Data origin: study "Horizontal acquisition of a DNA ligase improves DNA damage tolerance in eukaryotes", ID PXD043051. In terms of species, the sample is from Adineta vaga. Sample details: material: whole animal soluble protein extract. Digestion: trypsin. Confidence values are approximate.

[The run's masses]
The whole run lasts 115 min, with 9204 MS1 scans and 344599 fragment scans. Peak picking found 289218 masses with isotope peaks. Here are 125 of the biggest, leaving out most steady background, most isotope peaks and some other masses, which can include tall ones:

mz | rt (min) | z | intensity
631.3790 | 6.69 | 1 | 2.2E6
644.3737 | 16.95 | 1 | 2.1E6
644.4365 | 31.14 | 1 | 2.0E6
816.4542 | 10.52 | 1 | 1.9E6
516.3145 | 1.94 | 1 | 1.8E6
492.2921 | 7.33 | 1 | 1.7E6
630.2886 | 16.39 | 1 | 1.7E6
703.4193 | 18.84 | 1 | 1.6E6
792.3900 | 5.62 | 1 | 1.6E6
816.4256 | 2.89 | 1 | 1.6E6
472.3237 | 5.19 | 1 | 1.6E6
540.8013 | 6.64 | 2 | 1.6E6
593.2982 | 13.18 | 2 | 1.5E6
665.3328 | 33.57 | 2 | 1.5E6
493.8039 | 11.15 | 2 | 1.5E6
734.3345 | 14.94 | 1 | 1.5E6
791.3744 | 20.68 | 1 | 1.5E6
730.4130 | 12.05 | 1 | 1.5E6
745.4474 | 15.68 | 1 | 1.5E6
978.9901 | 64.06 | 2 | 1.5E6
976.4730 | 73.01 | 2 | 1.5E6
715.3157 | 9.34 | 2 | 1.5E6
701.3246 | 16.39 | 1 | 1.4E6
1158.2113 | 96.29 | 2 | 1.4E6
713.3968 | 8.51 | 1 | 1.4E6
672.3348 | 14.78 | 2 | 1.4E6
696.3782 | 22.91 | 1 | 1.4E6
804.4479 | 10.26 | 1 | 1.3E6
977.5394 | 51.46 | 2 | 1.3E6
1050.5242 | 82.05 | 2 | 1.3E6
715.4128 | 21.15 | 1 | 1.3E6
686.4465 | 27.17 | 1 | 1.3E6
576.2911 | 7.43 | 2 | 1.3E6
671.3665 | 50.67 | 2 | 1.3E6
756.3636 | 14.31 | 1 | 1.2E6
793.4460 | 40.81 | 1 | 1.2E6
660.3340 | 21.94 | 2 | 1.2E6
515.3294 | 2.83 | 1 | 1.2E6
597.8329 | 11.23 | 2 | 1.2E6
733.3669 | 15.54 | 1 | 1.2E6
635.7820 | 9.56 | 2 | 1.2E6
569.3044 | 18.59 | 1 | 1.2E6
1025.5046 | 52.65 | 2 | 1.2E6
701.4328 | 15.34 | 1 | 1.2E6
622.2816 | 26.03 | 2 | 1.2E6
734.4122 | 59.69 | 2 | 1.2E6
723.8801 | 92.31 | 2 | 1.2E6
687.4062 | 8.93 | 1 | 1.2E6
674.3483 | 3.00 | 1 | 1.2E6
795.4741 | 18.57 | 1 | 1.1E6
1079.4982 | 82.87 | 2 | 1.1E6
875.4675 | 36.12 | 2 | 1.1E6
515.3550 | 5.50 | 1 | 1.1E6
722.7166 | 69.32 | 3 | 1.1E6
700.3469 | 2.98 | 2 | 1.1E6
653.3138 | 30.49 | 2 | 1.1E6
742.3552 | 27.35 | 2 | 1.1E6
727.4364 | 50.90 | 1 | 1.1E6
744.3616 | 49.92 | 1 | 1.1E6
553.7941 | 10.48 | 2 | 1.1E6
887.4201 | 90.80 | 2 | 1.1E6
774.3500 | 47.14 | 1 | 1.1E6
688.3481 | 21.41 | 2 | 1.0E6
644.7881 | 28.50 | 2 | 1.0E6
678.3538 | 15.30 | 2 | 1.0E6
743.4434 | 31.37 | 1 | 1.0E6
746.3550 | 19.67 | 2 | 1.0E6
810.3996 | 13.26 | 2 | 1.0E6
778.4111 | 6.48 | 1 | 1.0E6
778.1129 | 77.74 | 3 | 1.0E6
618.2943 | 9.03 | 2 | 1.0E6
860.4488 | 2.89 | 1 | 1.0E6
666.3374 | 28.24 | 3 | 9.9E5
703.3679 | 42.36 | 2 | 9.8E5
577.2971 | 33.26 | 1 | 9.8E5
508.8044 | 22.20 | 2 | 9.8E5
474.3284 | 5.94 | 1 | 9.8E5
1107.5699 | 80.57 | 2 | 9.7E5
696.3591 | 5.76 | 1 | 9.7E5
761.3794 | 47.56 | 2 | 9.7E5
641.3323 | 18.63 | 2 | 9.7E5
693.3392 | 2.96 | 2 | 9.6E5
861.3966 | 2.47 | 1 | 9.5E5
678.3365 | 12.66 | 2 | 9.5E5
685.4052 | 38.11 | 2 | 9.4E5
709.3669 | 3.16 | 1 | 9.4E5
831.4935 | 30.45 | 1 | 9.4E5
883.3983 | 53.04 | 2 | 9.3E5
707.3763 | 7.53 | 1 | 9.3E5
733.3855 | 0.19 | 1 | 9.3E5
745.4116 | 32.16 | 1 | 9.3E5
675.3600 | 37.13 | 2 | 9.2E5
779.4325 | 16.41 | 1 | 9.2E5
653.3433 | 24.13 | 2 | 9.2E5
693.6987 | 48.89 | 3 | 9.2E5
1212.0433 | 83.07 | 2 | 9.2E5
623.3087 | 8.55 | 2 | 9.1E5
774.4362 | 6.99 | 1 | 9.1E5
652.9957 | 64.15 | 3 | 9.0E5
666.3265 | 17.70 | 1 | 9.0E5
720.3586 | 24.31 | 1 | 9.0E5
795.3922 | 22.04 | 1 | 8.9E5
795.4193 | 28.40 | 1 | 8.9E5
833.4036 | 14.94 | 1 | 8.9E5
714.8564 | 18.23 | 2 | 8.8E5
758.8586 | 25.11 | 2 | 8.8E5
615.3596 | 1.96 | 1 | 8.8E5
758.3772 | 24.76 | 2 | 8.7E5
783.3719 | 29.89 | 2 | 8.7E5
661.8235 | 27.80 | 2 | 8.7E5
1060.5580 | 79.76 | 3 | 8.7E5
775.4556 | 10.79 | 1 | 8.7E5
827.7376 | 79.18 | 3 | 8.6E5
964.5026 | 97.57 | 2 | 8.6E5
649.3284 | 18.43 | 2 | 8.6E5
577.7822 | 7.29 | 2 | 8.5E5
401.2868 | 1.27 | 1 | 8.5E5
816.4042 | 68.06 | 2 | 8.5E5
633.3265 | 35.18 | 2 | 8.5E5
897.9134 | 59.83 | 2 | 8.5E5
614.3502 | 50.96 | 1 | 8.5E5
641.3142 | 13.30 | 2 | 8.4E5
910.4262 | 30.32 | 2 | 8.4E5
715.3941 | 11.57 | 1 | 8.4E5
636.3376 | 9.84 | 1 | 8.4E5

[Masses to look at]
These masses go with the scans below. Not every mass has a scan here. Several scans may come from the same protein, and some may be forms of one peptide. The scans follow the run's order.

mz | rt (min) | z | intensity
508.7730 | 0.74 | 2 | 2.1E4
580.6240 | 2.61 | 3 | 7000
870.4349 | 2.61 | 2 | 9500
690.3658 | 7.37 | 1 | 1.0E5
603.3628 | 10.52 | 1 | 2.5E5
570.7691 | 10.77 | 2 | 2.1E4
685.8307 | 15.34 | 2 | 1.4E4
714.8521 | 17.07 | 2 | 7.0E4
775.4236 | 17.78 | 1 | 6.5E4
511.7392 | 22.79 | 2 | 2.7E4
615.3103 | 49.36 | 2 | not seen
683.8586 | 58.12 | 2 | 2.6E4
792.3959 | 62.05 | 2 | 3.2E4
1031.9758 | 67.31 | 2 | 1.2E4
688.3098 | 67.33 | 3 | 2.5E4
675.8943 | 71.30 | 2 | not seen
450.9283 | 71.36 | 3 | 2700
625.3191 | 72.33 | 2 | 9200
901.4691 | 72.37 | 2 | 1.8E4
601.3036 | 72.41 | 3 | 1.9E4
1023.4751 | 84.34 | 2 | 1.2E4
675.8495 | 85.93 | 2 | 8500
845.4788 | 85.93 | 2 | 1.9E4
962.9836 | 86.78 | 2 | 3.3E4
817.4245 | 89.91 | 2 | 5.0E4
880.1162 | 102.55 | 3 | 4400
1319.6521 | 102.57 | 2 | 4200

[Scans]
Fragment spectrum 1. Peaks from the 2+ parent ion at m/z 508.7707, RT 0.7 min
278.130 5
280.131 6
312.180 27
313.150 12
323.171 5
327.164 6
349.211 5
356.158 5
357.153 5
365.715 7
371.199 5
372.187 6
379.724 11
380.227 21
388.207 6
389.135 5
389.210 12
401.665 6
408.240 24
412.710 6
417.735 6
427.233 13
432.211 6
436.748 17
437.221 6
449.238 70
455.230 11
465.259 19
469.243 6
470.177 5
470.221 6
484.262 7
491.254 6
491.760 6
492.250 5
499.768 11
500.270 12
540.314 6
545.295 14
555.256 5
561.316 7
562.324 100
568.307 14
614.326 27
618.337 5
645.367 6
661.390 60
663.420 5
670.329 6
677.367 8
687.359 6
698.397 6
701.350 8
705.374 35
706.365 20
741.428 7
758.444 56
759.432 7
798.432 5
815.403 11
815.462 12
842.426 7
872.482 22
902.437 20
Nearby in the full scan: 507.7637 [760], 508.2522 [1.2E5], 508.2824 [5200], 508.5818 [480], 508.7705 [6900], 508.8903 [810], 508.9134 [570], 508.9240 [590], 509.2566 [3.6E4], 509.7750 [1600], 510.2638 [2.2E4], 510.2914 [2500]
Putative peptide: SGGGPVLHHR
Probability: 0.99
Not ruled out: none
Source protein: Nuclear protein localization 4-like protein (EDS130_LOCUS12625, A0A814DK60, Adineta ricciae)
Labelled peaks: y2 = 312.18, b5 = 356.16, y6++ = 379.72, y7++ = 408.24, b9-H2O++ = 412.71, a6 = 427.23, y3-NH3 = 432.21, y8++ = 436.75, b6-H2O = 437.22, y3 = 449.24, b6 = 455.23, y9++ = 465.26, p-H2O++ = 499.77, p-H2O++ 13C = 500.27, a7 = 540.31, y4-NH3 = 545.30, y4 = 562.32, b7 = 568.31, y5 = 661.39, b8-H2O = 687.36, b8 = 705.37, y6-NH3 = 741.43, y6 = 758.44, y7-NH3 = 798.43, y7 = 815.46, b9 = 842.43, y8 = 872.48

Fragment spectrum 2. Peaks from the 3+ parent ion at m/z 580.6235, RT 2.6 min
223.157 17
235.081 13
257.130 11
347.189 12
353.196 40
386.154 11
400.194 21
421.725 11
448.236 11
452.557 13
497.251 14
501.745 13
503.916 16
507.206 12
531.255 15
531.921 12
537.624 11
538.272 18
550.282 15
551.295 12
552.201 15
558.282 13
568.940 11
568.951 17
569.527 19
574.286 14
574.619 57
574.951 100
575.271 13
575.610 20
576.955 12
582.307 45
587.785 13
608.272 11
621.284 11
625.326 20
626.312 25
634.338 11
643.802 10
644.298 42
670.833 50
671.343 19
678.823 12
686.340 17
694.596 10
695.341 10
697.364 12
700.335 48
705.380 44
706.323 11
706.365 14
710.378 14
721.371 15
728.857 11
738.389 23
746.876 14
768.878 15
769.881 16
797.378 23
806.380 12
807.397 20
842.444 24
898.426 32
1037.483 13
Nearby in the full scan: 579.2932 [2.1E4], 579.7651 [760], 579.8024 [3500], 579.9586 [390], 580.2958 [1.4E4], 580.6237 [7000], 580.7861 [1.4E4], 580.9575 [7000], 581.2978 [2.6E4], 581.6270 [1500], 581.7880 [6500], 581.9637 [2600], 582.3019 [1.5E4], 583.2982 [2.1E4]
Putative peptide: QRDPQLC(cam)HHNIHGK
Probability: 0.99
Not ruled out: none
Source protein: a variant or close relative of Nuclear protein localization 4-like protein (EDS130_LOCUS12625, A0A814DK60, Adineta ricciae)
Labelled peaks: y6++ = 353.20, b3 = 400.19, y7++ = 421.73, b4 = 497.25, y8++ = 501.75, y5-NH3 = 551.30, y9++ = 558.28, p-H2O+++ = 574.62, p-NH3+++ = 574.95, b5-NH3 = 608.27, b10++ = 643.80, y11++ = 670.83, b11++ = 700.34, y6 = 705.38, b6-NH3 = 721.37, b6 = 738.39, b12++ = 768.88, b13++ = 797.38, y7 = 842.44, b7 = 898.43

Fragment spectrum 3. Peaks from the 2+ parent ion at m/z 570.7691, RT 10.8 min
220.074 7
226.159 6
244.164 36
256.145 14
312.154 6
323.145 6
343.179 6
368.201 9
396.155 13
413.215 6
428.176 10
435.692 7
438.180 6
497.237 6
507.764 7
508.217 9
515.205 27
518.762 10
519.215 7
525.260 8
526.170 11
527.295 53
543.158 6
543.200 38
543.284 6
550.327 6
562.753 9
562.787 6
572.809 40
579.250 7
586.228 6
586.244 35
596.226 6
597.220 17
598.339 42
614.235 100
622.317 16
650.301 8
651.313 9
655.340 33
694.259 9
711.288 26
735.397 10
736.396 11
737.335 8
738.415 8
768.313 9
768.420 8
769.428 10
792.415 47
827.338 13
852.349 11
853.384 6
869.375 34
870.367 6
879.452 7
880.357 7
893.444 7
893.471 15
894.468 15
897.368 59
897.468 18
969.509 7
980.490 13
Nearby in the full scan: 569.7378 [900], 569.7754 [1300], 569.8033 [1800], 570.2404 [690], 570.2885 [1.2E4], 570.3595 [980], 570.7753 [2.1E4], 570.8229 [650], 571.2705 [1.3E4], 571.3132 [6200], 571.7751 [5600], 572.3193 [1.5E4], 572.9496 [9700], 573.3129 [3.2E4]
Putative peptide: C(cam)STGHAPWPK
Probability: 0.99
Not ruled out: none
Source protein: a variant or close relative of Nuclear protein localization 4-like protein (EDS130_LOCUS12625, A0A814DK60, Adineta ricciae)
Labelled peaks: a2 = 220.07, y2 = 244.16, y6++ = 368.20, y3-NH3 = 413.22, a5 = 515.21, y4 = 527.30, b5 = 543.20, a6 = 586.24, b6-H2O = 596.23, y5 = 598.34, b6 = 614.24, b7 = 711.29, y6 = 735.40, y7 = 792.42, a8 = 869.38, y8 = 893.47, y8 13C = 894.47, b8 = 897.37, y9 = 980.49

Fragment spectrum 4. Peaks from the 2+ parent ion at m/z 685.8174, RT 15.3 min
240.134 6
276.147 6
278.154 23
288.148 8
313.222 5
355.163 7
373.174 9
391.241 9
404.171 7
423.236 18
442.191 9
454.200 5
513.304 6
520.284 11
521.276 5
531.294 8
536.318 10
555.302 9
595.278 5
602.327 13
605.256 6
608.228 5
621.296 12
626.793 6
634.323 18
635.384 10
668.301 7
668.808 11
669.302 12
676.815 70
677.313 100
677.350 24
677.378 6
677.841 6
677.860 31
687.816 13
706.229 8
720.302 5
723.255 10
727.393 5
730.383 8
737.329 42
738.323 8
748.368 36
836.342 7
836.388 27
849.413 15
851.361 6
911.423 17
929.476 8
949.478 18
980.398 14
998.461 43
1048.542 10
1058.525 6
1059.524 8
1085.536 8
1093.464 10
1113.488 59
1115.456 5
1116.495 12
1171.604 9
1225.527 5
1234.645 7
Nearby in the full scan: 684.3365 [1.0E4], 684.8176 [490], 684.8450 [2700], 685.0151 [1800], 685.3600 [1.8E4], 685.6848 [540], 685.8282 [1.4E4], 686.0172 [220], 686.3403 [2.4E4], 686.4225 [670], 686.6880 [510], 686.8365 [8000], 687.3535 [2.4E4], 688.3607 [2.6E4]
Putative peptide: EKDSYNNEIMK
Probability: 0.99
Not ruled out: none
Source protein: Nuclear protein localization 4-like protein (EDS130_LOCUS12625, A0A814DK60, Adineta ricciae)
Labelled peaks: b2-H2O = 240.13, y2 = 278.15, b3-H2O = 355.16, b3 = 373.17, y3 = 391.24, b4-H2O = 442.19, y4 = 520.28, b5-H2O = 605.26, y10++ = 621.30, y5 = 634.32, p-H2O++ = 676.82, p-NH3++ = 677.31, y6 = 748.37, b7 = 851.36, y7 = 911.42, b8 = 980.40, y8 = 998.46, y9 = 1113.49
Further peaks fit a co-eluting peptide: HSVVLVGC(cam)TQSGK, 2+, precursor 686.36. Ions: b4 = 423.24, b5 = 536.32, b6 = 635.38, y7 = 737.33, y9 = 949.48, y10 = 1048.54, y12 = 1234.65

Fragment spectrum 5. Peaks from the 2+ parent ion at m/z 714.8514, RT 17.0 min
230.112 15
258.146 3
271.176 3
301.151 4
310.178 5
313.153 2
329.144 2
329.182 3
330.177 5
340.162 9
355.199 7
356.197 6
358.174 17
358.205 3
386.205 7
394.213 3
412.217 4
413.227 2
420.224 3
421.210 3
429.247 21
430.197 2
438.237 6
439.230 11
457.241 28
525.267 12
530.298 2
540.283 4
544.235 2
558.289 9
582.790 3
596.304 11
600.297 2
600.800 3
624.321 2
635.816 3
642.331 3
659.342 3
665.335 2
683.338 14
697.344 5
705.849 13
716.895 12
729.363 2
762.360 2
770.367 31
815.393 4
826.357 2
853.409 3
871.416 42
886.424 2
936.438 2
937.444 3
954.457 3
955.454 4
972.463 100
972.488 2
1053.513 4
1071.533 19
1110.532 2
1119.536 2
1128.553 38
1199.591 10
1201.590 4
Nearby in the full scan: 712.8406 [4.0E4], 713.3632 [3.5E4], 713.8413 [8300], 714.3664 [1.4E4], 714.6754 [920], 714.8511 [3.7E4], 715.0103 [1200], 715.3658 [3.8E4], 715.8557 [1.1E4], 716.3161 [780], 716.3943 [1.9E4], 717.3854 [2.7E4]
Putative peptide: TGAAGVTTSSASQYK
Probability: 0.99
Not ruled out: none
Source protein: a variant or close relative of Nuclear protein localization 4-like protein (EDS130_LOCUS12625, A0A814DK60, Adineta ricciae)
Labelled peaks: b3 = 230.11, internal GVT = 258.15, b4 = 301.15, y2 = 310.18, internal AGVT = 329.18, a5 = 330.18, b5-H2O = 340.16, b5 = 358.17, y3-H2O = 420.22, y3-NH3 = 421.21, a6 = 429.25, y3 = 438.24, b6-H2O = 439.23, b6 = 457.24, y4 = 525.27, b7-H2O = 540.28, b7 = 558.29, y5 = 596.30, y12++ = 600.30, y12++ 13C = 600.80, y13++ = 635.82, b8 = 659.34, y6-H2O = 665.34, y6 = 683.34, p-H2O++ = 705.85, y7 = 770.37, b10-H2O = 815.39, y8-H2O = 853.41, y8 = 871.42, b11-H2O = 886.42, y9-H2O = 954.46, y9 = 972.46, y10-H2O = 1053.51, y10 = 1071.53, y11-H2O = 1110.53, b13 = 1119.54, y11 = 1128.55, y12 = 1199.59

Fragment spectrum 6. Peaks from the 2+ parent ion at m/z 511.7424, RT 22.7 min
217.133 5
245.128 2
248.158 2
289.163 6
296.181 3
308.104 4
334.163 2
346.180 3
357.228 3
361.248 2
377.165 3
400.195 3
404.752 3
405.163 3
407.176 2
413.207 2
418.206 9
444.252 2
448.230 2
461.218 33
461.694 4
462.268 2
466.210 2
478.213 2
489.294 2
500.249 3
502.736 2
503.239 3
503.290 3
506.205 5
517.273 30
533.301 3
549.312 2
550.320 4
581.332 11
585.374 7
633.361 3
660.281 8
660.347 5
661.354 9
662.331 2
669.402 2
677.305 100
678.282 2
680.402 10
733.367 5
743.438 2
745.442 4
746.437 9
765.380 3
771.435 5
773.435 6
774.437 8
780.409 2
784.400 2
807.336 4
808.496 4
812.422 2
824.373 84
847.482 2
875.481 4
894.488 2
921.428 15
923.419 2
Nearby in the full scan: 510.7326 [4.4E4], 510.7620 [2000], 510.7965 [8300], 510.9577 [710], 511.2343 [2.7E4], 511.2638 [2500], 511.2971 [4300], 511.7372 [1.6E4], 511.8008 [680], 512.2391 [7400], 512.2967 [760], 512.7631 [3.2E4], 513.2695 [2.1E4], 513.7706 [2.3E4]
Putative peptide: TPFC(cam)VENR
Probability: 0.99
Not ruled out: none
Source protein: Nuclear protein localization 4-like protein (EDS130_LOCUS12625, A0A814DK60, Adineta ricciae)
Labelled peaks: internal PF-CO = 217.13, internal PF = 245.13, y2 = 289.16, internal FC(cam) = 308.10, b3 = 346.18, y3-H2O = 400.20, internal PFC(cam) = 405.16, internal FC(cam)V = 407.18, y3 = 418.21, y7++ = 461.22, a4 = 478.21, y4-NH3 = 500.25, p-H2O++ = 502.74, b4 = 506.21, y4 = 517.27, y5-NH3 = 660.28, y5 = 677.31, y6 = 824.37, y7 = 921.43

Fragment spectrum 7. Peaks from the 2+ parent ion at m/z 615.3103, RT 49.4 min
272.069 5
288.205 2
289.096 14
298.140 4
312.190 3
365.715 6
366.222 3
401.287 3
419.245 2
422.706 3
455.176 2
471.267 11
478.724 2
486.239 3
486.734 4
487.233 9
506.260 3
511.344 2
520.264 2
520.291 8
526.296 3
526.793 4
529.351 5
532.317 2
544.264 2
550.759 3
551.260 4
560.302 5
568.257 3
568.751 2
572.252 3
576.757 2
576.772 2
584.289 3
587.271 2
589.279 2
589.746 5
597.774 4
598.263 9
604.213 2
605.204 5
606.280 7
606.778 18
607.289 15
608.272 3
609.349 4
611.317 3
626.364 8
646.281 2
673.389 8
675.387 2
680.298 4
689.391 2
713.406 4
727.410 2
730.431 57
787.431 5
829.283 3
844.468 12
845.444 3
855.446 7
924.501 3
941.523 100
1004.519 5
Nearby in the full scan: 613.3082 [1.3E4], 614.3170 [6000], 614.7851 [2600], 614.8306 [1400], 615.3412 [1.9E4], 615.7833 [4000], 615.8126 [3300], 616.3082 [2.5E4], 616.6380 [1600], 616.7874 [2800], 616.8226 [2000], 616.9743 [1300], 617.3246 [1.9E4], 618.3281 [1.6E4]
Putative peptide: C(cam)QPNPITLMR
Probability: 0.99
Not ruled out: none
Source protein: a variant or close relative of Nuclear protein localization 4-like protein (EDS130_LOCUS12625, A0A814DK60, Adineta ricciae)
Labelled peaks: b2-NH3 = 272.07, b2 = 289.10, internal PIT = 312.19, y6++ = 365.72, y3 = 419.25, y8++ = 471.27, y4 = 520.29, y9-H2O++ = 526.30, y9-H2O++ 13C = 526.79, y6-NH3 = 713.41, y6 = 730.43, y7 = 844.47, y8-NH3 = 924.50, y8 = 941.52

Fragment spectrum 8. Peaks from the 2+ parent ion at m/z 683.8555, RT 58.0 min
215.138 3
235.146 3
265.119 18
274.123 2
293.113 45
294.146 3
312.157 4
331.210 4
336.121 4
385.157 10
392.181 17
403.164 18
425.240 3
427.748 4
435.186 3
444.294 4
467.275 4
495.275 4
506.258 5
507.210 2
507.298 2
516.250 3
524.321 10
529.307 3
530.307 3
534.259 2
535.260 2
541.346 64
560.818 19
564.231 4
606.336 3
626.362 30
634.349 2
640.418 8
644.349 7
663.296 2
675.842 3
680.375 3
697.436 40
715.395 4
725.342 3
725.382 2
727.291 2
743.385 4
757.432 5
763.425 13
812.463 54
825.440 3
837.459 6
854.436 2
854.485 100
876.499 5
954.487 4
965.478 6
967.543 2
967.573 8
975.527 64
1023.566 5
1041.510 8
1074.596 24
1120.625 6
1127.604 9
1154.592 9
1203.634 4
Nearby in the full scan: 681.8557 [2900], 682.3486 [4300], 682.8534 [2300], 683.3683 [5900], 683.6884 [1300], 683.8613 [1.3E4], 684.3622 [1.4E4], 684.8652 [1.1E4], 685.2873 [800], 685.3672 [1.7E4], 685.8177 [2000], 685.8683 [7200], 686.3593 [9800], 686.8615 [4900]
Putative peptide: YEVYDGVPLGVR
Probability: 0.99
Not ruled out: none
Source protein: Nuclear protein localization 4-like protein (EDS130_LOCUS12625, A0A814DK60, Adineta ricciae)
Labelled peaks: a2 = 265.12, b2 = 293.11, y3 = 331.21, internal YDG = 336.12, b3 = 392.18, internal VYDG = 435.19, y4 = 444.29, internal EVYD = 507.21, y5-NH3 = 524.32, y5 = 541.35, y6 = 640.42, y7 = 697.44, b6 = 727.29, y8 = 812.46, y9 = 975.53, y10 = 1074.60, y11 = 1203.63

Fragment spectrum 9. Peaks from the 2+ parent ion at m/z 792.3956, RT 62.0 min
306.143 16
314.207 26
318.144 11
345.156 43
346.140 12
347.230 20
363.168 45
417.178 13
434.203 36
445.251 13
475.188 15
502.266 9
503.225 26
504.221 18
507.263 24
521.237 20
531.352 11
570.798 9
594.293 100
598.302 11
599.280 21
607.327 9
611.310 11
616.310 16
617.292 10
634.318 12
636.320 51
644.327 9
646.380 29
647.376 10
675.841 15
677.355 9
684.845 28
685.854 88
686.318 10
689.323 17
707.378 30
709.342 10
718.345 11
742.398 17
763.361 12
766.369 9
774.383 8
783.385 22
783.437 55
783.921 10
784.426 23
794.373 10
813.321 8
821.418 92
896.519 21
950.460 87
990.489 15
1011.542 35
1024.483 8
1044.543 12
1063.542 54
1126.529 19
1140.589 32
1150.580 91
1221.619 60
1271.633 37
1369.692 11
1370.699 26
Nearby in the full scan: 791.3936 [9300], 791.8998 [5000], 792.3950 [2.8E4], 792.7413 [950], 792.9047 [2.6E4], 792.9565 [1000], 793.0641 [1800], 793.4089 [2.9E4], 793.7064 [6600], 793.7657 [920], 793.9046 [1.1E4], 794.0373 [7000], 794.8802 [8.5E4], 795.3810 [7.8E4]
Putative peptide: NTFASLENISC(cam)SIK
Probability: 0.99
Not ruled out: none
Source protein: a variant or close relative of Nuclear protein localization 4-like protein (EDS130_LOCUS12625, A0A814DK60, Adineta ricciae)
Labelled peaks: internal FAS = 306.14, b3-H2O = 345.16, b3-NH3 = 346.14, y3 = 347.23, b3 = 363.17, b4-NH3 = 417.18, b4 = 434.20, b5-H2O = 503.23, y4 = 507.26, b5 = 521.24, y5 = 594.29, y11++ = 611.31, b6-H2O = 616.31, b6-NH3 = 617.29, b6 = 634.32, y12-H2O++ = 675.84, y12++ = 684.85, y6 = 707.38, b7 = 763.36, p-H2O++ = 783.39, y7 = 821.42, y8 = 950.46, b9 = 990.49, y9 = 1063.54, y10 = 1150.58, y11 = 1221.62

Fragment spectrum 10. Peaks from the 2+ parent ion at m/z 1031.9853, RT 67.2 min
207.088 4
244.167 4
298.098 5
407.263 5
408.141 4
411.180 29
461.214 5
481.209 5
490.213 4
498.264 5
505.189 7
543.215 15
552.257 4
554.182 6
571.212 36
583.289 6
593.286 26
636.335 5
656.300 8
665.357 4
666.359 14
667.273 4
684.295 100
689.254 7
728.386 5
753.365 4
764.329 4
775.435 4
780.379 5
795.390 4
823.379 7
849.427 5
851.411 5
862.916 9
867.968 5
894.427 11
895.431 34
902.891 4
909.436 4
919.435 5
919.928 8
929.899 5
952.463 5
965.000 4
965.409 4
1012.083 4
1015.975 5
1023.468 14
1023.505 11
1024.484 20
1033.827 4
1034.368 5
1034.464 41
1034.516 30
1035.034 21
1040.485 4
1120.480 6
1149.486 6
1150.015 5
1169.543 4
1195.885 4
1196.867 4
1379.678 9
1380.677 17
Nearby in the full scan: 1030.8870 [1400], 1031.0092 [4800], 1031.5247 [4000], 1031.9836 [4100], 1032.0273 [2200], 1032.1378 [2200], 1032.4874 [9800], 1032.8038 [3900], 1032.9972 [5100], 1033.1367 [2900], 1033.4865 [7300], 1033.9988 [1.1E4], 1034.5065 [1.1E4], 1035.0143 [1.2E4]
Putative peptide: C(cam)IHC(cam)IPIEPYDEEFLK
Probability: 0.99
Not ruled out: none
Source protein: Nuclear protein localization 4-like protein (EDS130_LOCUS12625, A0A814DK60, Adineta ricciae)
Labelled peaks: y3 = 407.26, internal YDE = 408.14, b3 = 411.18, internal EPYD = 505.19, a4 = 543.22, b4 = 571.21, a5 = 656.30, y5 = 665.36, b5 = 684.30, b12++ = 764.33, y6 = 780.38, b7 = 894.43, y14++ = 895.43, b8 = 1023.47, y8 = 1040.49, y9 = 1169.54, y11 = 1379.68

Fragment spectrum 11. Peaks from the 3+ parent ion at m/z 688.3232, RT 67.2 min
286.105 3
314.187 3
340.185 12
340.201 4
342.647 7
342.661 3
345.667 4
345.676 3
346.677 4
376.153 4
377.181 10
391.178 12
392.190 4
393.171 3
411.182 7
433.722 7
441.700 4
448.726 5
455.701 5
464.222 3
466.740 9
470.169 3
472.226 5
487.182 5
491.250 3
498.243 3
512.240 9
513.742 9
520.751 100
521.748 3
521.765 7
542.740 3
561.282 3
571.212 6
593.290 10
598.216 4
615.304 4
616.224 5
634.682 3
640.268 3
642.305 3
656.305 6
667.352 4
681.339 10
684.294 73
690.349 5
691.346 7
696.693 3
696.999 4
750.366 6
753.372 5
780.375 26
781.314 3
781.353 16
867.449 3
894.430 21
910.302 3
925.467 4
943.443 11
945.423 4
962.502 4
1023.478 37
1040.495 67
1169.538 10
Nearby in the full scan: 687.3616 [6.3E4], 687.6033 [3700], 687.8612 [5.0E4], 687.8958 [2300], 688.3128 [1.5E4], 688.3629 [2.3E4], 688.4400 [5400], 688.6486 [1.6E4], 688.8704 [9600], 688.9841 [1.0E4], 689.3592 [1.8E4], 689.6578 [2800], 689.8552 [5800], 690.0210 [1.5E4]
Same neutral mass as scan 10, at another charge and at about the same time. The peaks in common include scan 10's b3, b4, b5, b7, b8, y6, y8 and y9.
Putative peptide: C(cam)IHC(cam)IPIEPYDEEFLK
Probability: 0.99
Not ruled out: none
Source protein: Nuclear protein localization 4-like protein (EDS130_LOCUS12625, A0A814DK60, Adineta ricciae)
Labelled peaks: b4++ = 286.11, internal PIE = 340.19, b5++ = 342.65, internal PYD = 376.15, b6++ = 391.18, b3-H2O = 393.17, b3 = 411.18, y7++ = 472.23, b8++ = 512.24, y8++ = 520.75, b4 = 571.21, b10++ = 642.31, a5 = 656.31, y11-H2O++ = 681.34, b5 = 684.29, y11++ = 690.35, y6 = 780.38, b6 = 781.35, b7 = 894.43, y7 = 943.44, b8 = 1023.48, y8 = 1040.50, y9 = 1169.54

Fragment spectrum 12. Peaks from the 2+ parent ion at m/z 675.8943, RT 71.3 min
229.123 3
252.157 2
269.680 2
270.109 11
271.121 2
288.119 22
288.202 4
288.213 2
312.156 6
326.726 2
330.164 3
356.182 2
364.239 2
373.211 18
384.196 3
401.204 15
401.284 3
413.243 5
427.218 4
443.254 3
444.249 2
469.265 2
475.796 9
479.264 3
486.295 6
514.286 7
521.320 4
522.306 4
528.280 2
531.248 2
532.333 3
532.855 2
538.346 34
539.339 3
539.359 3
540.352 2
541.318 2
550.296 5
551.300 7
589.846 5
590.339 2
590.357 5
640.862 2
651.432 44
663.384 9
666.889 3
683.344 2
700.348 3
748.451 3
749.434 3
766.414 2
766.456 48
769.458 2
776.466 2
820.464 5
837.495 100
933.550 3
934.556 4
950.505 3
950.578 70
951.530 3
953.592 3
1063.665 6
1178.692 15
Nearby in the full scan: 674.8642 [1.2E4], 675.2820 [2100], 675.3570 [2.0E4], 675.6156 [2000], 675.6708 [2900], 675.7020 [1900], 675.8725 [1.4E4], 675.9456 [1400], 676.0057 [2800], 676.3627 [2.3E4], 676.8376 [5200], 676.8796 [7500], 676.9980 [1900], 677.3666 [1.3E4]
Putative peptide: ATDILADIHLLR
Probability: 0.99
Not ruled out: none
Source protein: Nuclear protein localization 4-like protein (EDS130_LOCUS12625, A0A814DK60, Adineta ricciae)
Labelled peaks: b3-H2O = 270.11, b3 = 288.12, y2 = 288.20, internal TDI-H2O = 312.16, internal TDI = 330.16, a4 = 373.21, b4 = 401.20, y3 = 401.28, internal DILA = 413.24, y8++ = 475.80, internal DIHL = 479.26, a5 = 486.30, b5 = 514.29, y4-NH3 = 521.32, y9++ = 532.33, y4 = 538.35, y10++ = 589.85, y5 = 651.43, p-H2O++ = 666.89, b7 = 700.35, y6-H2O = 748.45, y6-NH3 = 749.43, y6 = 766.46, y7-NH3 = 820.46, y7 = 837.50, y8-NH3 = 933.55, b9 = 950.51, y8 = 950.58, y9 = 1063.67, y10 = 1178.69

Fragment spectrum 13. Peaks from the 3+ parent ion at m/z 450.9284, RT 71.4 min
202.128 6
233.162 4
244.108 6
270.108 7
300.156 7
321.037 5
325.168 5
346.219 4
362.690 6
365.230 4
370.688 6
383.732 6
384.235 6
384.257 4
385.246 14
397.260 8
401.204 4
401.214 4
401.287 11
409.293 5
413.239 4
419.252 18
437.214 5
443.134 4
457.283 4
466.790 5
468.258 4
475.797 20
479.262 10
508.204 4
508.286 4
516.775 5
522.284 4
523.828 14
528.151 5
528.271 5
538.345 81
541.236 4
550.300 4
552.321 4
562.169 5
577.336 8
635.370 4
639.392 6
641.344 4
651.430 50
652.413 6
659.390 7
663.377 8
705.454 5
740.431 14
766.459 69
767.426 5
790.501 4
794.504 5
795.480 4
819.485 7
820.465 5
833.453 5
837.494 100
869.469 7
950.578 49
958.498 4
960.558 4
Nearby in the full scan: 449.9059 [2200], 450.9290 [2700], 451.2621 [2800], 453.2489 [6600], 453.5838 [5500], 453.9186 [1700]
The same neutral mass as scan 12, at another charge and at about the same time. Shared peaks include scan 12's b4, y3, y4, y5, y6, y7, y8 and y8++.
Putative peptide: ATDILADIHLLR
Probability: 0.99
Not ruled out: none
Source protein: Nuclear protein localization 4-like protein (EDS130_LOCUS12625, A0A814DK60, Adineta ricciae)
Labelled peaks: b3-H2O = 270.11, internal LAD = 300.16, y6++ = 383.73, y3-NH3 = 384.26, b4 = 401.20, y3 = 401.29, internal DILA = 413.24, y7++ = 419.25, internal ADIH = 437.21, y8-H2O++ = 466.79, y8++ = 475.80, internal DIHL = 479.26, y9-NH3++ = 523.83, y4 = 538.35, y5 = 651.43, y6 = 766.46, y7-H2O = 819.49, y7-NH3 = 820.47, y7 = 837.49, y8 = 950.58

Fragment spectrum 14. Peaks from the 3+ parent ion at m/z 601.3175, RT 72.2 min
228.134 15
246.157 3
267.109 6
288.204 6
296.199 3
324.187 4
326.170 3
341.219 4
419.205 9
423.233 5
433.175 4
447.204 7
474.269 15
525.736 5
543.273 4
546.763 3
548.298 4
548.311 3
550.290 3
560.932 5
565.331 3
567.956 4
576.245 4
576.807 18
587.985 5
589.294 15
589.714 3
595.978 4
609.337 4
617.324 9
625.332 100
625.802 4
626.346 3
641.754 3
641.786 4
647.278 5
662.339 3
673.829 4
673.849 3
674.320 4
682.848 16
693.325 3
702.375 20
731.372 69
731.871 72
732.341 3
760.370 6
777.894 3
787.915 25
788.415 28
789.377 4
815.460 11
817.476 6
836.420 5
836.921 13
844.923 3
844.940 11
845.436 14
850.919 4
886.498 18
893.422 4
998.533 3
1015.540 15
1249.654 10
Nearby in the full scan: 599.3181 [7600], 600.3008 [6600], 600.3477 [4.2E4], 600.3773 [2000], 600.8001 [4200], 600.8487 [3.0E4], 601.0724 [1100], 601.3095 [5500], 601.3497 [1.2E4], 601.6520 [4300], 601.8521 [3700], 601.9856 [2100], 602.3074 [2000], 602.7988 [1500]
Putative peptide: LNLPDPHEALIDDLAR
Probability: 0.99
Not ruled out: none
Source protein: Nuclear protein localization 4-like protein (EDS130_LOCUS12625, A0A814DK60, Adineta ricciae)
Labelled peaks: b2 = 228.13, y2 = 246.16, internal HE = 267.11, b3-NH3 = 324.19, internal LPD = 326.17, b3 = 341.22, y4 = 474.27, internal PDPHE = 576.25, y10++ = 576.81, y5 = 589.29, y11++ = 625.33, internal PDPHEA = 647.28, y12-H2O++ = 673.83, y12-NH3++ = 674.32, y12++ = 682.85, y6 = 702.38, y13++ = 731.37, y13++ 13C = 731.87, y14++ = 787.92, y14++ 13C = 788.42, y7 = 815.46, y15-NH3++ = 836.42, y15++ = 844.94, y15++ 13C = 845.44, y8 = 886.50, y9-NH3 = 998.53, y9 = 1015.54, y11 = 1249.65

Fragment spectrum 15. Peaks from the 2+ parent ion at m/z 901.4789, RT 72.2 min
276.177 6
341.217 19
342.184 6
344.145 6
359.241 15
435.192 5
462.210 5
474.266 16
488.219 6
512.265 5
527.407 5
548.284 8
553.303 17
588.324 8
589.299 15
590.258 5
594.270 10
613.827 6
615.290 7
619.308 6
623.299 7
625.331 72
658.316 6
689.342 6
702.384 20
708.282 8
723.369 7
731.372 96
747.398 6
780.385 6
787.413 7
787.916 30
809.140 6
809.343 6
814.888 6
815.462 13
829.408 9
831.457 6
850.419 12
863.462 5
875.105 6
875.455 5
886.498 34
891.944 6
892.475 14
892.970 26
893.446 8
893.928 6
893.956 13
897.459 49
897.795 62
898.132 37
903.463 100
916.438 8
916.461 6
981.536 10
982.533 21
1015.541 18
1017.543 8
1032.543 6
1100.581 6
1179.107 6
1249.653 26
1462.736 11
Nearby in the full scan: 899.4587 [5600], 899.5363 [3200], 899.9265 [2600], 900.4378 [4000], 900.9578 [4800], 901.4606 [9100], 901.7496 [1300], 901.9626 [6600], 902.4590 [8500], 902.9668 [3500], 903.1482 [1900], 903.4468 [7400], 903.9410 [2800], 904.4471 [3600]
The same neutral mass as scan 14, in a different charge state and at about the same time. Recurring here: scan 14's y6, y7, y8, y9, y11, y11++, y13++ and y14++.
Putative peptide: LNLPDPHEALIDDLAR
Probability: 0.99
Not ruled out: none
Source protein: Nuclear protein localization 4-like protein (EDS130_LOCUS12625, A0A814DK60, Adineta ricciae)
Labelled peaks: b3 = 341.22, internal IDD = 344.15, y3 = 359.24, y4 = 474.27, internal PHEAL = 548.28, b5 = 553.30, y5 = 589.30, y11++ = 625.33, y6 = 702.38, y13++ = 731.37, b7 = 787.41, y14++ = 787.92, y7 = 815.46, y8 = 886.50, p-H2O++ = 892.48, p-NH3++ = 892.97, b8 = 916.46, y9 = 1015.54, b10 = 1100.58, y11 = 1249.65

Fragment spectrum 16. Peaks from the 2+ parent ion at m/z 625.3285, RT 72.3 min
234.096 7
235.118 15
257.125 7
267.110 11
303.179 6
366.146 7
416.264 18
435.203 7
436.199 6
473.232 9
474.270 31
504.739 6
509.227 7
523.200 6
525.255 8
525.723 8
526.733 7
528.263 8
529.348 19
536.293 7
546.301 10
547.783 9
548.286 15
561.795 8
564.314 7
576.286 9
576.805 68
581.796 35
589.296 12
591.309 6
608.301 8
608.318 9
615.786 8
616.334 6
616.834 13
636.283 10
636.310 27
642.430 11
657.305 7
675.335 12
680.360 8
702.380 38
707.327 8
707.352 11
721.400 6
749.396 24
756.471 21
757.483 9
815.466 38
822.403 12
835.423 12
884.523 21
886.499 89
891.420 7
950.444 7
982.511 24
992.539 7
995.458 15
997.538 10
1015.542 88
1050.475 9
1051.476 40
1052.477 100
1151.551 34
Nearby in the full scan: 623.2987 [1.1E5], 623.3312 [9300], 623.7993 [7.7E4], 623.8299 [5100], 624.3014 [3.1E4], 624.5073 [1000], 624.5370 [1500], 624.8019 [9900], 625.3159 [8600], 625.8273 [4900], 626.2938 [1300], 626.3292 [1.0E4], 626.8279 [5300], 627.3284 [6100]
Relative to scan 14, the neutral mass is about 552.29 Da lighter. The peaks in common include that scan's y4, y5, y6, y7, y8, y9 and y10++.
Putative peptide: PHEALIDDLAR
Probability: 0.99
Not ruled out: none
Source protein: Nuclear protein localization 4-like protein (EDS130_LOCUS12625, A0A814DK60, Adineta ricciae)
Labelled peaks: b2 = 235.12, b4 = 435.20, y4 = 474.27, b5 = 548.29, y10++ = 576.81, y5 = 589.30, p-H2O++ = 616.33, y6 = 702.38, y7 = 815.47, y8 = 886.50, b8 = 891.42, y9-H2O = 997.54, y9 = 1015.54

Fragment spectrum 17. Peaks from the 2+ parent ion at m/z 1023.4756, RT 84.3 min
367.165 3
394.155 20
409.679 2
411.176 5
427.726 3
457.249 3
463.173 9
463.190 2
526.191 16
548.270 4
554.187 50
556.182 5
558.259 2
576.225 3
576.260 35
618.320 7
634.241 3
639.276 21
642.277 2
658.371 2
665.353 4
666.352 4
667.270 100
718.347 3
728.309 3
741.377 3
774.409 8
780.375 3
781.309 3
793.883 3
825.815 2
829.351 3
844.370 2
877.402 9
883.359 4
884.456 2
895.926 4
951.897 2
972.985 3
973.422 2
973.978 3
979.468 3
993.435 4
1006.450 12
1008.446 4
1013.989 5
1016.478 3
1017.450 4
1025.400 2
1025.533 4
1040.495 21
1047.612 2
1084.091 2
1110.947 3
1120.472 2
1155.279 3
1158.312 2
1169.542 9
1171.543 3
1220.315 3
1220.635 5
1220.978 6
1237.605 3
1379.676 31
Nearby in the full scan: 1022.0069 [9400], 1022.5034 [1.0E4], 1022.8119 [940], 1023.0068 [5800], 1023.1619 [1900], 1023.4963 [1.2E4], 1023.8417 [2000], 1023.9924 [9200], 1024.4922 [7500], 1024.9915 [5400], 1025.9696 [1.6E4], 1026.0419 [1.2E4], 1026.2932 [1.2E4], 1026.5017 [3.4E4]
Putative peptide: C(pyrocam)IHC(cam)IPIEPYDEEFLK
Probability: 0.40
Not ruled out: something unlisted (prob. 0.60)
Source protein: Nuclear protein localization 4-like protein (EDS130_LOCUS12625, A0A814DK60, Adineta ricciae), if the peptide is right
Labelled peaks: b3 = 394.16, a4 = 526.19, b4 = 554.19, internal PYDEE = 634.24, a5 = 639.28, y5 = 665.35, b5 = 667.27, y6 = 780.38, internal PYDEEF = 781.31, b7 = 877.40, b8 = 1006.45, y8 = 1040.50, y9 = 1169.54, y11 = 1379.68

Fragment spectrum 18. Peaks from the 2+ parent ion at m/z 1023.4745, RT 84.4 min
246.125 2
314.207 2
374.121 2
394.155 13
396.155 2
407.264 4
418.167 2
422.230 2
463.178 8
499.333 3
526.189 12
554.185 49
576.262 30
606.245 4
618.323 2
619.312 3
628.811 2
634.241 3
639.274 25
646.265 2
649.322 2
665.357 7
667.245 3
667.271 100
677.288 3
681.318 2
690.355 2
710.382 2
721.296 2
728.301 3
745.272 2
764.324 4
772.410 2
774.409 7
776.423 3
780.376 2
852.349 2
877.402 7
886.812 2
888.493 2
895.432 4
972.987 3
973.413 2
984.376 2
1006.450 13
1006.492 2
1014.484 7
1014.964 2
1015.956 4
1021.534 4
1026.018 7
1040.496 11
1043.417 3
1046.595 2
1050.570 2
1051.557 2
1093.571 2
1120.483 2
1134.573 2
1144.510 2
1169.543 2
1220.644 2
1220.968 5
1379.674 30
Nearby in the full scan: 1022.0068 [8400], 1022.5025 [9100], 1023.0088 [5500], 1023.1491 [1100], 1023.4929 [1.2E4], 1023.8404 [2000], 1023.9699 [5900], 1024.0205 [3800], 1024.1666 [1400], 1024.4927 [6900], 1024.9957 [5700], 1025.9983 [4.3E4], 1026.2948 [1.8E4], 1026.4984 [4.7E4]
Against scan 11, the neutral mass is about 17.01 Da lighter. Shared peaks include scan 11's y6, y8 and y9. Moved by the same mass: that scan's b5 to 667.27, b6 to 764.32, b7 to 877.40, b8 to 1006.45.
Putative peptide: C(pyrocam)IHC(cam)IPIEPYDEEFLK
Probability: 0.75
Not ruled out: something unlisted (prob. 0.25)
Source protein: Nuclear protein localization 4-like protein (EDS130_LOCUS12625, A0A814DK60, Adineta ricciae), if the peptide is right
Labelled peaks: internal DEE = 374.12, b3 = 394.16, y3 = 407.26, a4 = 526.19, b4 = 554.19, y9-H2O++ = 576.26, internal PYDEE = 634.24, a5 = 639.27, y5 = 665.36, b5 = 667.27, b6 = 764.32, y6 = 780.38, b7 = 877.40, y14++ = 895.43, b8 = 1006.45, p-H2O++ = 1014.48, p-NH3++ = 1014.96, y8 = 1040.50, y9 = 1169.54, y11 = 1379.67

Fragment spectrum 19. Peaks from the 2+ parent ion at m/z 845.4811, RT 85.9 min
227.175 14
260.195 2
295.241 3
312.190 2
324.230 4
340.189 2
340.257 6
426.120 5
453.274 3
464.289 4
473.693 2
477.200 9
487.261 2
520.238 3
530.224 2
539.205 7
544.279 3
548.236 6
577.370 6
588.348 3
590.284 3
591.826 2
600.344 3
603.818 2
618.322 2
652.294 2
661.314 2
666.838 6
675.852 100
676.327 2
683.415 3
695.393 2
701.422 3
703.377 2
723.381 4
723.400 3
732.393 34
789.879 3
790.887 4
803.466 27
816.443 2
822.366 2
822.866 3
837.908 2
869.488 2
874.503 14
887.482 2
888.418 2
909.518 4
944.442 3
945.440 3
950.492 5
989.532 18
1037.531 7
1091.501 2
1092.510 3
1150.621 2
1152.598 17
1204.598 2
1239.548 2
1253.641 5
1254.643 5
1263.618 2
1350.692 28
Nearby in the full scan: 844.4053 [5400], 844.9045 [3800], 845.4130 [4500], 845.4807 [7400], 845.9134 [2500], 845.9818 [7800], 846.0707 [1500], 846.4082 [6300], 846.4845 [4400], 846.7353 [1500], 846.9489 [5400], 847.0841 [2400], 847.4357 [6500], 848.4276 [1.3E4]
Putative peptide: ILLPTYDAPELGFIK
Probability: 0.99
Not ruled out: none
Source protein: Nuclear protein localization 4-like protein (EDS130_LOCUS12625, A0A814DK60, Adineta ricciae)
Labelled peaks: b2 = 227.18, y2 = 260.20, internal LPT = 312.19, internal LLP = 324.23, internal PEL = 340.19, b3 = 340.26, y4 = 464.29, internal PTYD = 477.20, internal PELGF = 544.28, internal PTYDA = 548.24, y5 = 577.37, y11-H2O++ = 618.32, y12-H2O++ = 666.84, y12++ = 675.85, b6-H2O = 683.42, b6 = 701.42, y13-H2O++ = 723.38, y13++ = 732.39, y7 = 803.47, b7 = 816.44, b8-H2O = 869.49, y8 = 874.50, b8 = 887.48, y9 = 989.53, y10 = 1152.60, y11 = 1253.64, y11 13C = 1254.64, y12 = 1350.69

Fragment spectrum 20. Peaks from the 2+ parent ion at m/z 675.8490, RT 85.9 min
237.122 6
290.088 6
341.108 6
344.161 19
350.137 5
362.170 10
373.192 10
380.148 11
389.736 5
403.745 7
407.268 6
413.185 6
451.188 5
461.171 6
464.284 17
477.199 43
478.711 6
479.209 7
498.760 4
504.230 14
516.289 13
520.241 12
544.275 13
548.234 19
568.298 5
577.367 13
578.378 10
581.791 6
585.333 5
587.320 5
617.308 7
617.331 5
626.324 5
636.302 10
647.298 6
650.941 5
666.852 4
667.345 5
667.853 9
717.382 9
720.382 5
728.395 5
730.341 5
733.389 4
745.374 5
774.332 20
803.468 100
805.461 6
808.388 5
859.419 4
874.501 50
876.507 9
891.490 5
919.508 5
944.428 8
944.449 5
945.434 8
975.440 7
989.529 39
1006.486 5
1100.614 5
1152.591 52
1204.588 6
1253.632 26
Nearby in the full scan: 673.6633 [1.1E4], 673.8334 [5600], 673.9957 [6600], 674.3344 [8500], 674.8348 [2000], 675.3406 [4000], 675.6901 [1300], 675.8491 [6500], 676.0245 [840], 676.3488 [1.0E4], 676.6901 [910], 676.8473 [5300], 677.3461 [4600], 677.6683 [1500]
Relative to scan 19, the neutral mass is about 339.26 Da lighter. The two peak together, so the shorter may have broken off the longer in the ion source. Recurring here: scan 19's y4, y5, y7, y8, y9, y10 and y11.
Putative peptide: PTYDAPELGFIK
Probability: 0.99
Not ruled out: none
Source protein: Nuclear protein localization 4-like protein (EDS130_LOCUS12625, A0A814DK60, Adineta ricciae)
Labelled peaks: b3-H2O = 344.16, b3 = 362.17, y3 = 407.27, y4 = 464.28, b4 = 477.20, a5 = 520.24, internal PELGF = 544.28, b5 = 548.23, y10-NH3++ = 568.30, y5 = 577.37, p-H2O++ = 666.85, p-NH3++ = 667.35, b7 = 774.33, y7 = 803.47, y8 = 874.50, b9 = 944.43, b9 13C = 945.43, y9 = 989.53, y10 = 1152.59, b11 = 1204.59, y11 = 1253.63

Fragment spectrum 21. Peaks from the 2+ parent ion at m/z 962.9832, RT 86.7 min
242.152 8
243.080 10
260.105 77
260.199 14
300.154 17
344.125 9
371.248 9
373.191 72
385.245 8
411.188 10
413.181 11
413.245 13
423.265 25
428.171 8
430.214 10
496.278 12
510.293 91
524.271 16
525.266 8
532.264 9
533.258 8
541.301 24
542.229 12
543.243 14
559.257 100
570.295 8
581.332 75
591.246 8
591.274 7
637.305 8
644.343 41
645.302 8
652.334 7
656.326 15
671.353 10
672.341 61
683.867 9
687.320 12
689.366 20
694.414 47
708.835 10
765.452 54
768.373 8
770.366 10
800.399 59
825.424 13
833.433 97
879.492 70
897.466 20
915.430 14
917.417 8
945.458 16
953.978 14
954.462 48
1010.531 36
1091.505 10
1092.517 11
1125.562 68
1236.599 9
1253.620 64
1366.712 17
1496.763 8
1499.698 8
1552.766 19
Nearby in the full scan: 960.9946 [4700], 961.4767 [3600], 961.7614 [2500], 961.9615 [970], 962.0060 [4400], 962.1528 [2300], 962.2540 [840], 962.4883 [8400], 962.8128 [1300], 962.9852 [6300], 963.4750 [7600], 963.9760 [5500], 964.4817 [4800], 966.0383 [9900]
Putative peptide: MQIGELQDMNALASYLK
Probability: 0.99
Not ruled out: none
Source protein: Nuclear protein localization 4-like protein (EDS130_LOCUS12625, A0A814DK60, Adineta ricciae)
Labelled peaks: internal QI = 242.15, b2-NH3 = 243.08, b2 = 260.11, y2 = 260.20, internal IGE = 300.15, b3 = 373.19, b4-NH3 = 413.18, y3 = 423.27, b4 = 430.21, y4 = 510.29, b5-NH3 = 542.23, b5 = 559.26, y5 = 581.33, a6 = 644.34, b6 = 672.34, y12++ = 683.87, y6 = 694.41, y7 = 765.45, y14-NH3++ = 768.37, b7 = 800.40, y15++ = 833.43, y8 = 879.49, y16++ = 897.47, b8 = 915.43, p-H2O++ = 953.98, p-NH3++ = 954.46, y9 = 1010.53, y10 = 1125.56, y11-NH3 = 1236.60, y11 = 1253.62, y12 = 1366.71, y14 = 1552.77

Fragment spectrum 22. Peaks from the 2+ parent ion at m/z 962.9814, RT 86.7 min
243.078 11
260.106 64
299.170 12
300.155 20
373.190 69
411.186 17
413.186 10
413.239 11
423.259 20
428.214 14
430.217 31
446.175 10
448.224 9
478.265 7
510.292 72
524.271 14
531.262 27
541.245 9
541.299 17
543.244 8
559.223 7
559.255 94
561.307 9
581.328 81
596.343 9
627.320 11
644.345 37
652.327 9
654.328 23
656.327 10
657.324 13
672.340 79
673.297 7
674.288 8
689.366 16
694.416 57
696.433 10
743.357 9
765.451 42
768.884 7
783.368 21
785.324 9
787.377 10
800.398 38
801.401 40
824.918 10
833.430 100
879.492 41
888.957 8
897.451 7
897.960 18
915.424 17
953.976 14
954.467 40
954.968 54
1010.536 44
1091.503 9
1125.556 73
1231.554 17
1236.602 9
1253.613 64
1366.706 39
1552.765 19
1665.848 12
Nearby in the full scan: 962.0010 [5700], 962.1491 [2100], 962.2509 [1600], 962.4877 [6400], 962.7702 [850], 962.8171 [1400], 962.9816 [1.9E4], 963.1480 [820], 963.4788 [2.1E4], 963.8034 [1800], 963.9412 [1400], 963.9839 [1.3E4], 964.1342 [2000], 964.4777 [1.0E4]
Same precursor as scan 21 and at about the same time. Recurring here: scan 21's y8, y9, y10, y11, y12, y14, y15++ and y16++.
Putative peptide: MQIGELQDMNALASYLK
Probability: 0.99
Not ruled out: none
Source protein: Nuclear protein localization 4-like protein (EDS130_LOCUS12625, A0A814DK60, Adineta ricciae)
Labelled peaks: b2-NH3 = 243.08, b2 = 260.11, internal QIG = 299.17, internal IGE = 300.16, b3 = 373.19, b4-NH3 = 413.19, internal IGEL = 413.24, y3 = 423.26, internal QIGE = 428.21, b4 = 430.22, y4 = 510.29, a5 = 531.26, b5-H2O = 541.25, b5 = 559.26, y5 = 581.33, y11++ = 627.32, a6 = 644.35, b6-H2O = 654.33, b6 = 672.34, y6 = 694.42, y7 = 765.45, b7-NH3 = 783.37, b7 = 800.40, y15-NH3++ = 824.92, y15++ = 833.43, y8 = 879.49, y16-NH3++ = 888.96, y16++ = 897.45, b8 = 915.42, p-H2O++ = 953.98, p-NH3++ = 954.47, p-NH3++ 13C = 954.97, y9 = 1010.54, y10 = 1125.56, b11 = 1231.55, y11-NH3 = 1236.60, y11 = 1253.61, y12 = 1366.71, y14 = 1552.77, y15 = 1665.85

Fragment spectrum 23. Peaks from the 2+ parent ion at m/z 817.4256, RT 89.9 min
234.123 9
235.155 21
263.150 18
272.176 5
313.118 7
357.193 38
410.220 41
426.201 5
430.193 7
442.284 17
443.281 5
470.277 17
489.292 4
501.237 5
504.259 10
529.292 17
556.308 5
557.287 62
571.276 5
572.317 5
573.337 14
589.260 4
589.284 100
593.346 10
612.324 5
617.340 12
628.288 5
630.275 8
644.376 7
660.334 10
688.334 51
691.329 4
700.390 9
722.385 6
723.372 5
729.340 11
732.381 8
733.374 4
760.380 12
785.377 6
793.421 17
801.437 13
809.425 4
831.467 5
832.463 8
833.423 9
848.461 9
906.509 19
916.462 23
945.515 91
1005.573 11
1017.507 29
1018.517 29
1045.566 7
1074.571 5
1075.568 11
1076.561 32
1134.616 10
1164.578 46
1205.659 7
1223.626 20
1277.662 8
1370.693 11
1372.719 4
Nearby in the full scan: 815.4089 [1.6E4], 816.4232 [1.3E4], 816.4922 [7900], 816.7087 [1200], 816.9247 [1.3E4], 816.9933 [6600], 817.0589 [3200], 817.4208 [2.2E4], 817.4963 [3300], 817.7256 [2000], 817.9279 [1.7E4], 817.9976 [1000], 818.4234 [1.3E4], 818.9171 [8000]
Putative peptide: unidentified

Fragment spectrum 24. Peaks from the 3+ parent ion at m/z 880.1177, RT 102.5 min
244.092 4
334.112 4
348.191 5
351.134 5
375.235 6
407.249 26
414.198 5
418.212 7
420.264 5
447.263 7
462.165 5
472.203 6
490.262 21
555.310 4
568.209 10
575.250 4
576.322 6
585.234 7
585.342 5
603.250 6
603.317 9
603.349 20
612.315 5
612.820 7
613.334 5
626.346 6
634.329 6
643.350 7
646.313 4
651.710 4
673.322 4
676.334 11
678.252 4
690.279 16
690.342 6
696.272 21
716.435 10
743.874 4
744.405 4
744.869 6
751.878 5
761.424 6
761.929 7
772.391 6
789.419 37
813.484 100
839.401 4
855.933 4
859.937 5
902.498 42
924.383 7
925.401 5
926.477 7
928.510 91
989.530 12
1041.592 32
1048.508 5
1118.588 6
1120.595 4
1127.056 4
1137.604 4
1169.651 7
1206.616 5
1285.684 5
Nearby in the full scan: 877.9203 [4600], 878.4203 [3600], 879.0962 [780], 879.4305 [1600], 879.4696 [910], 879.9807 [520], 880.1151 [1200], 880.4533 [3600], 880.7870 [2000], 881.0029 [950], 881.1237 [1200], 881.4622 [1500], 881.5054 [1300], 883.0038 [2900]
Putative peptide: YLAVNDIISFSMDQLDPLLDSLR
Probability: 0.50
Not ruled out: YLAVNDIISFSMDQLDPLLDSIR (prob. 0.50)
Leucine and isoleucine cannot be told apart here.
Source protein: Nuclear protein localization 4-like protein (EDS130_LOCUS12625, A0A814DK60, Adineta ricciae)
Labelled peaks, assuming the first: internal DQ = 244.09, b3 = 348.19, y3 = 375.24, y7++ = 407.25, b4 = 447.26, internal SMDQ = 462.17, internal DQLD = 472.20, y4 = 490.26, y10-H2O++ = 576.32, y5-H2O = 585.34, y5 = 603.35, y11-NH3++ = 634.33, b6 = 676.33, y6 = 716.44, y13++ = 751.88, a7 = 761.42, b7-NH3 = 772.39, b7 = 789.42, y7 = 813.48, y15-H2O++ = 859.94, b8 = 902.50, y8 = 928.51, b9 = 989.53, y9 = 1041.59, b10-H2O = 1118.59, y10 = 1169.65, b11-NH3 = 1206.62

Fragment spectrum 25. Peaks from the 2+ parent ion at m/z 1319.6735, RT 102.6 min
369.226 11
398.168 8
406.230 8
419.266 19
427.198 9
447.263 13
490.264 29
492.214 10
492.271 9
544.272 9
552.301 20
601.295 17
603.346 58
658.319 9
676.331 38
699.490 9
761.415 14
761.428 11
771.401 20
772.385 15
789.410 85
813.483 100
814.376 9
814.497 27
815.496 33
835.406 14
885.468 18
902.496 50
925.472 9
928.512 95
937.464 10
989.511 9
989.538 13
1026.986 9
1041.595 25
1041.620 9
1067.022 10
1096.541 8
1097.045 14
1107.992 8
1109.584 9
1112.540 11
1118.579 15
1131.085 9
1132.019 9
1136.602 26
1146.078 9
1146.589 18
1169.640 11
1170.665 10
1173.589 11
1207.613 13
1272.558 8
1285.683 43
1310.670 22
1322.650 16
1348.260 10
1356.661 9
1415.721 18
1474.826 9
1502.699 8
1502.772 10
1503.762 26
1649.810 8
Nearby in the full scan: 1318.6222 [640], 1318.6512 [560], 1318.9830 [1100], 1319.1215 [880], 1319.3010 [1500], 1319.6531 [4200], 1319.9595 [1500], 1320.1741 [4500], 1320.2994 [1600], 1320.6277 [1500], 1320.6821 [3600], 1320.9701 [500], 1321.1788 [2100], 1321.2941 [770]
Putative peptide: YLAVNDIISFSMDQLDPLLDSLR
Probability: 0.50
Not ruled out: YLAVNDIISFSMDQLDPLLDSIR (prob. 0.50)
Leucine and isoleucine cannot be told apart here.
Source protein: Nuclear protein localization 4-like protein (EDS130_LOCUS12625, A0A814DK60, Adineta ricciae)
Labelled peaks, assuming the first: a4 = 419.27, b4 = 447.26, y4 = 490.26, b5-NH3 = 544.27, y5 = 603.35, b6-H2O = 658.32, b6 = 676.33, a7 = 761.42, b7-H2O = 771.40, b7-NH3 = 772.39, b7 = 789.41, y7 = 813.48, b8-NH3 = 885.47, b8 = 902.50, y16++ = 925.47, y8 = 928.51, b9 = 989.54, y9 = 1041.60, y19++ = 1096.54, y19++ 13C = 1097.05, b10-H2O = 1118.58, b10 = 1136.60, y20++ = 1146.08, y20++ 13C = 1146.59, y10 = 1169.64, p-H2O++ = 1310.67, y12 = 1415.72, y13 = 1502.77, y14 = 1649.81

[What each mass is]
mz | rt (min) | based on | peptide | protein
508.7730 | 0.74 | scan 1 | SGGGPVLHHR | Nuclear protein localization 4-like protein (A0A814DK60)
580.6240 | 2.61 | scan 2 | QRDPQLC(cam)HHNIHGK | a variant or close relative of Nuclear protein localization 4-like protein (A0A814DK60)
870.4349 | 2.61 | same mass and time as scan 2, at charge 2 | QRDPQLC(cam)HHNIHGK | a variant or close relative of Nuclear protein localization 4-like protein (A0A814DK60)
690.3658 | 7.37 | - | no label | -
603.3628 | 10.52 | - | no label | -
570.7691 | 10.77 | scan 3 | C(cam)STGHAPWPK | a variant or close relative of Nuclear protein localization 4-like protein (A0A814DK60)
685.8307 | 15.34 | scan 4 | EKDSYNNEIMK | Nuclear protein localization 4-like protein (A0A814DK60)
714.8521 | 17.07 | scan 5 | TGAAGVTTSSASQYK | a variant or close relative of Nuclear protein localization 4-like protein (A0A814DK60)
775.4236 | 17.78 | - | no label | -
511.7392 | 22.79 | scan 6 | TPFC(cam)VENR | Nuclear protein localization 4-like protein (A0A814DK60)
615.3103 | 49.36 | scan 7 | C(cam)QPNPITLMR | a variant or close relative of Nuclear protein localization 4-like protein (A0A814DK60)
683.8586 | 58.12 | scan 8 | YEVYDGVPLGVR | Nuclear protein localization 4-like protein (A0A814DK60)
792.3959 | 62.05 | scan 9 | NTFASLENISC(cam)SIK | a variant or close relative of Nuclear protein localization 4-like protein (A0A814DK60)
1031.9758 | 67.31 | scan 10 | C(cam)IHC(cam)IPIEPYDEEFLK | Nuclear protein localization 4-like protein (A0A814DK60)
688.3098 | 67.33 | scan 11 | C(cam)IHC(cam)IPIEPYDEEFLK | Nuclear protein localization 4-like protein (A0A814DK60)
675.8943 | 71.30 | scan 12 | ATDILADIHLLR | Nuclear protein localization 4-like protein (A0A814DK60)
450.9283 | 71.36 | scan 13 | ATDILADIHLLR | Nuclear protein localization 4-like protein (A0A814DK60)
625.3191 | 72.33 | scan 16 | PHEALIDDLAR | Nuclear protein localization 4-like protein (A0A814DK60)
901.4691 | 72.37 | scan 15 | LNLPDPHEALIDDLAR | Nuclear protein localization 4-like protein (A0A814DK60)
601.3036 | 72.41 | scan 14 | LNLPDPHEALIDDLAR | Nuclear protein localization 4-like protein (A0A814DK60)
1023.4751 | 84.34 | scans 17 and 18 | C(pyrocam)IHC(cam)IPIEPYDEEFLK (uncertain) | Nuclear protein localization 4-like protein (A0A814DK60), if the peptide is right
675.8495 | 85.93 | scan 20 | PTYDAPELGFIK | Nuclear protein localization 4-like protein (A0A814DK60)
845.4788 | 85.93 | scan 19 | ILLPTYDAPELGFIK | Nuclear protein localization 4-like protein (A0A814DK60)
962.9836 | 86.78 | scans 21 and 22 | MQIGELQDMNALASYLK | Nuclear protein localization 4-like protein (A0A814DK60)
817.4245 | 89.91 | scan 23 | no label | -
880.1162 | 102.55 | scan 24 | YLAVNDIISFSMDQLDPLLDSLR (I or L uncertain) | Nuclear protein localization 4-like protein (A0A814DK60)
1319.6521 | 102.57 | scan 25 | YLAVNDIISFSMDQLDPLLDSLR (I or L uncertain) | Nuclear protein localization 4-like protein (A0A814DK60)

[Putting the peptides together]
- Scans 1, 2, 3, 4, 5, 6, 7, 8, 9, 10, 11, 12, 13, 14, 15, 16, 19, 20, 21, 22, 24 and 25: 17 peptides of Nuclear protein localization 4-like protein (EDS130_LOCUS12625, A0A814DK60, Adineta ricciae) or of its close relatives. Scans 17 and 18 may belong here too.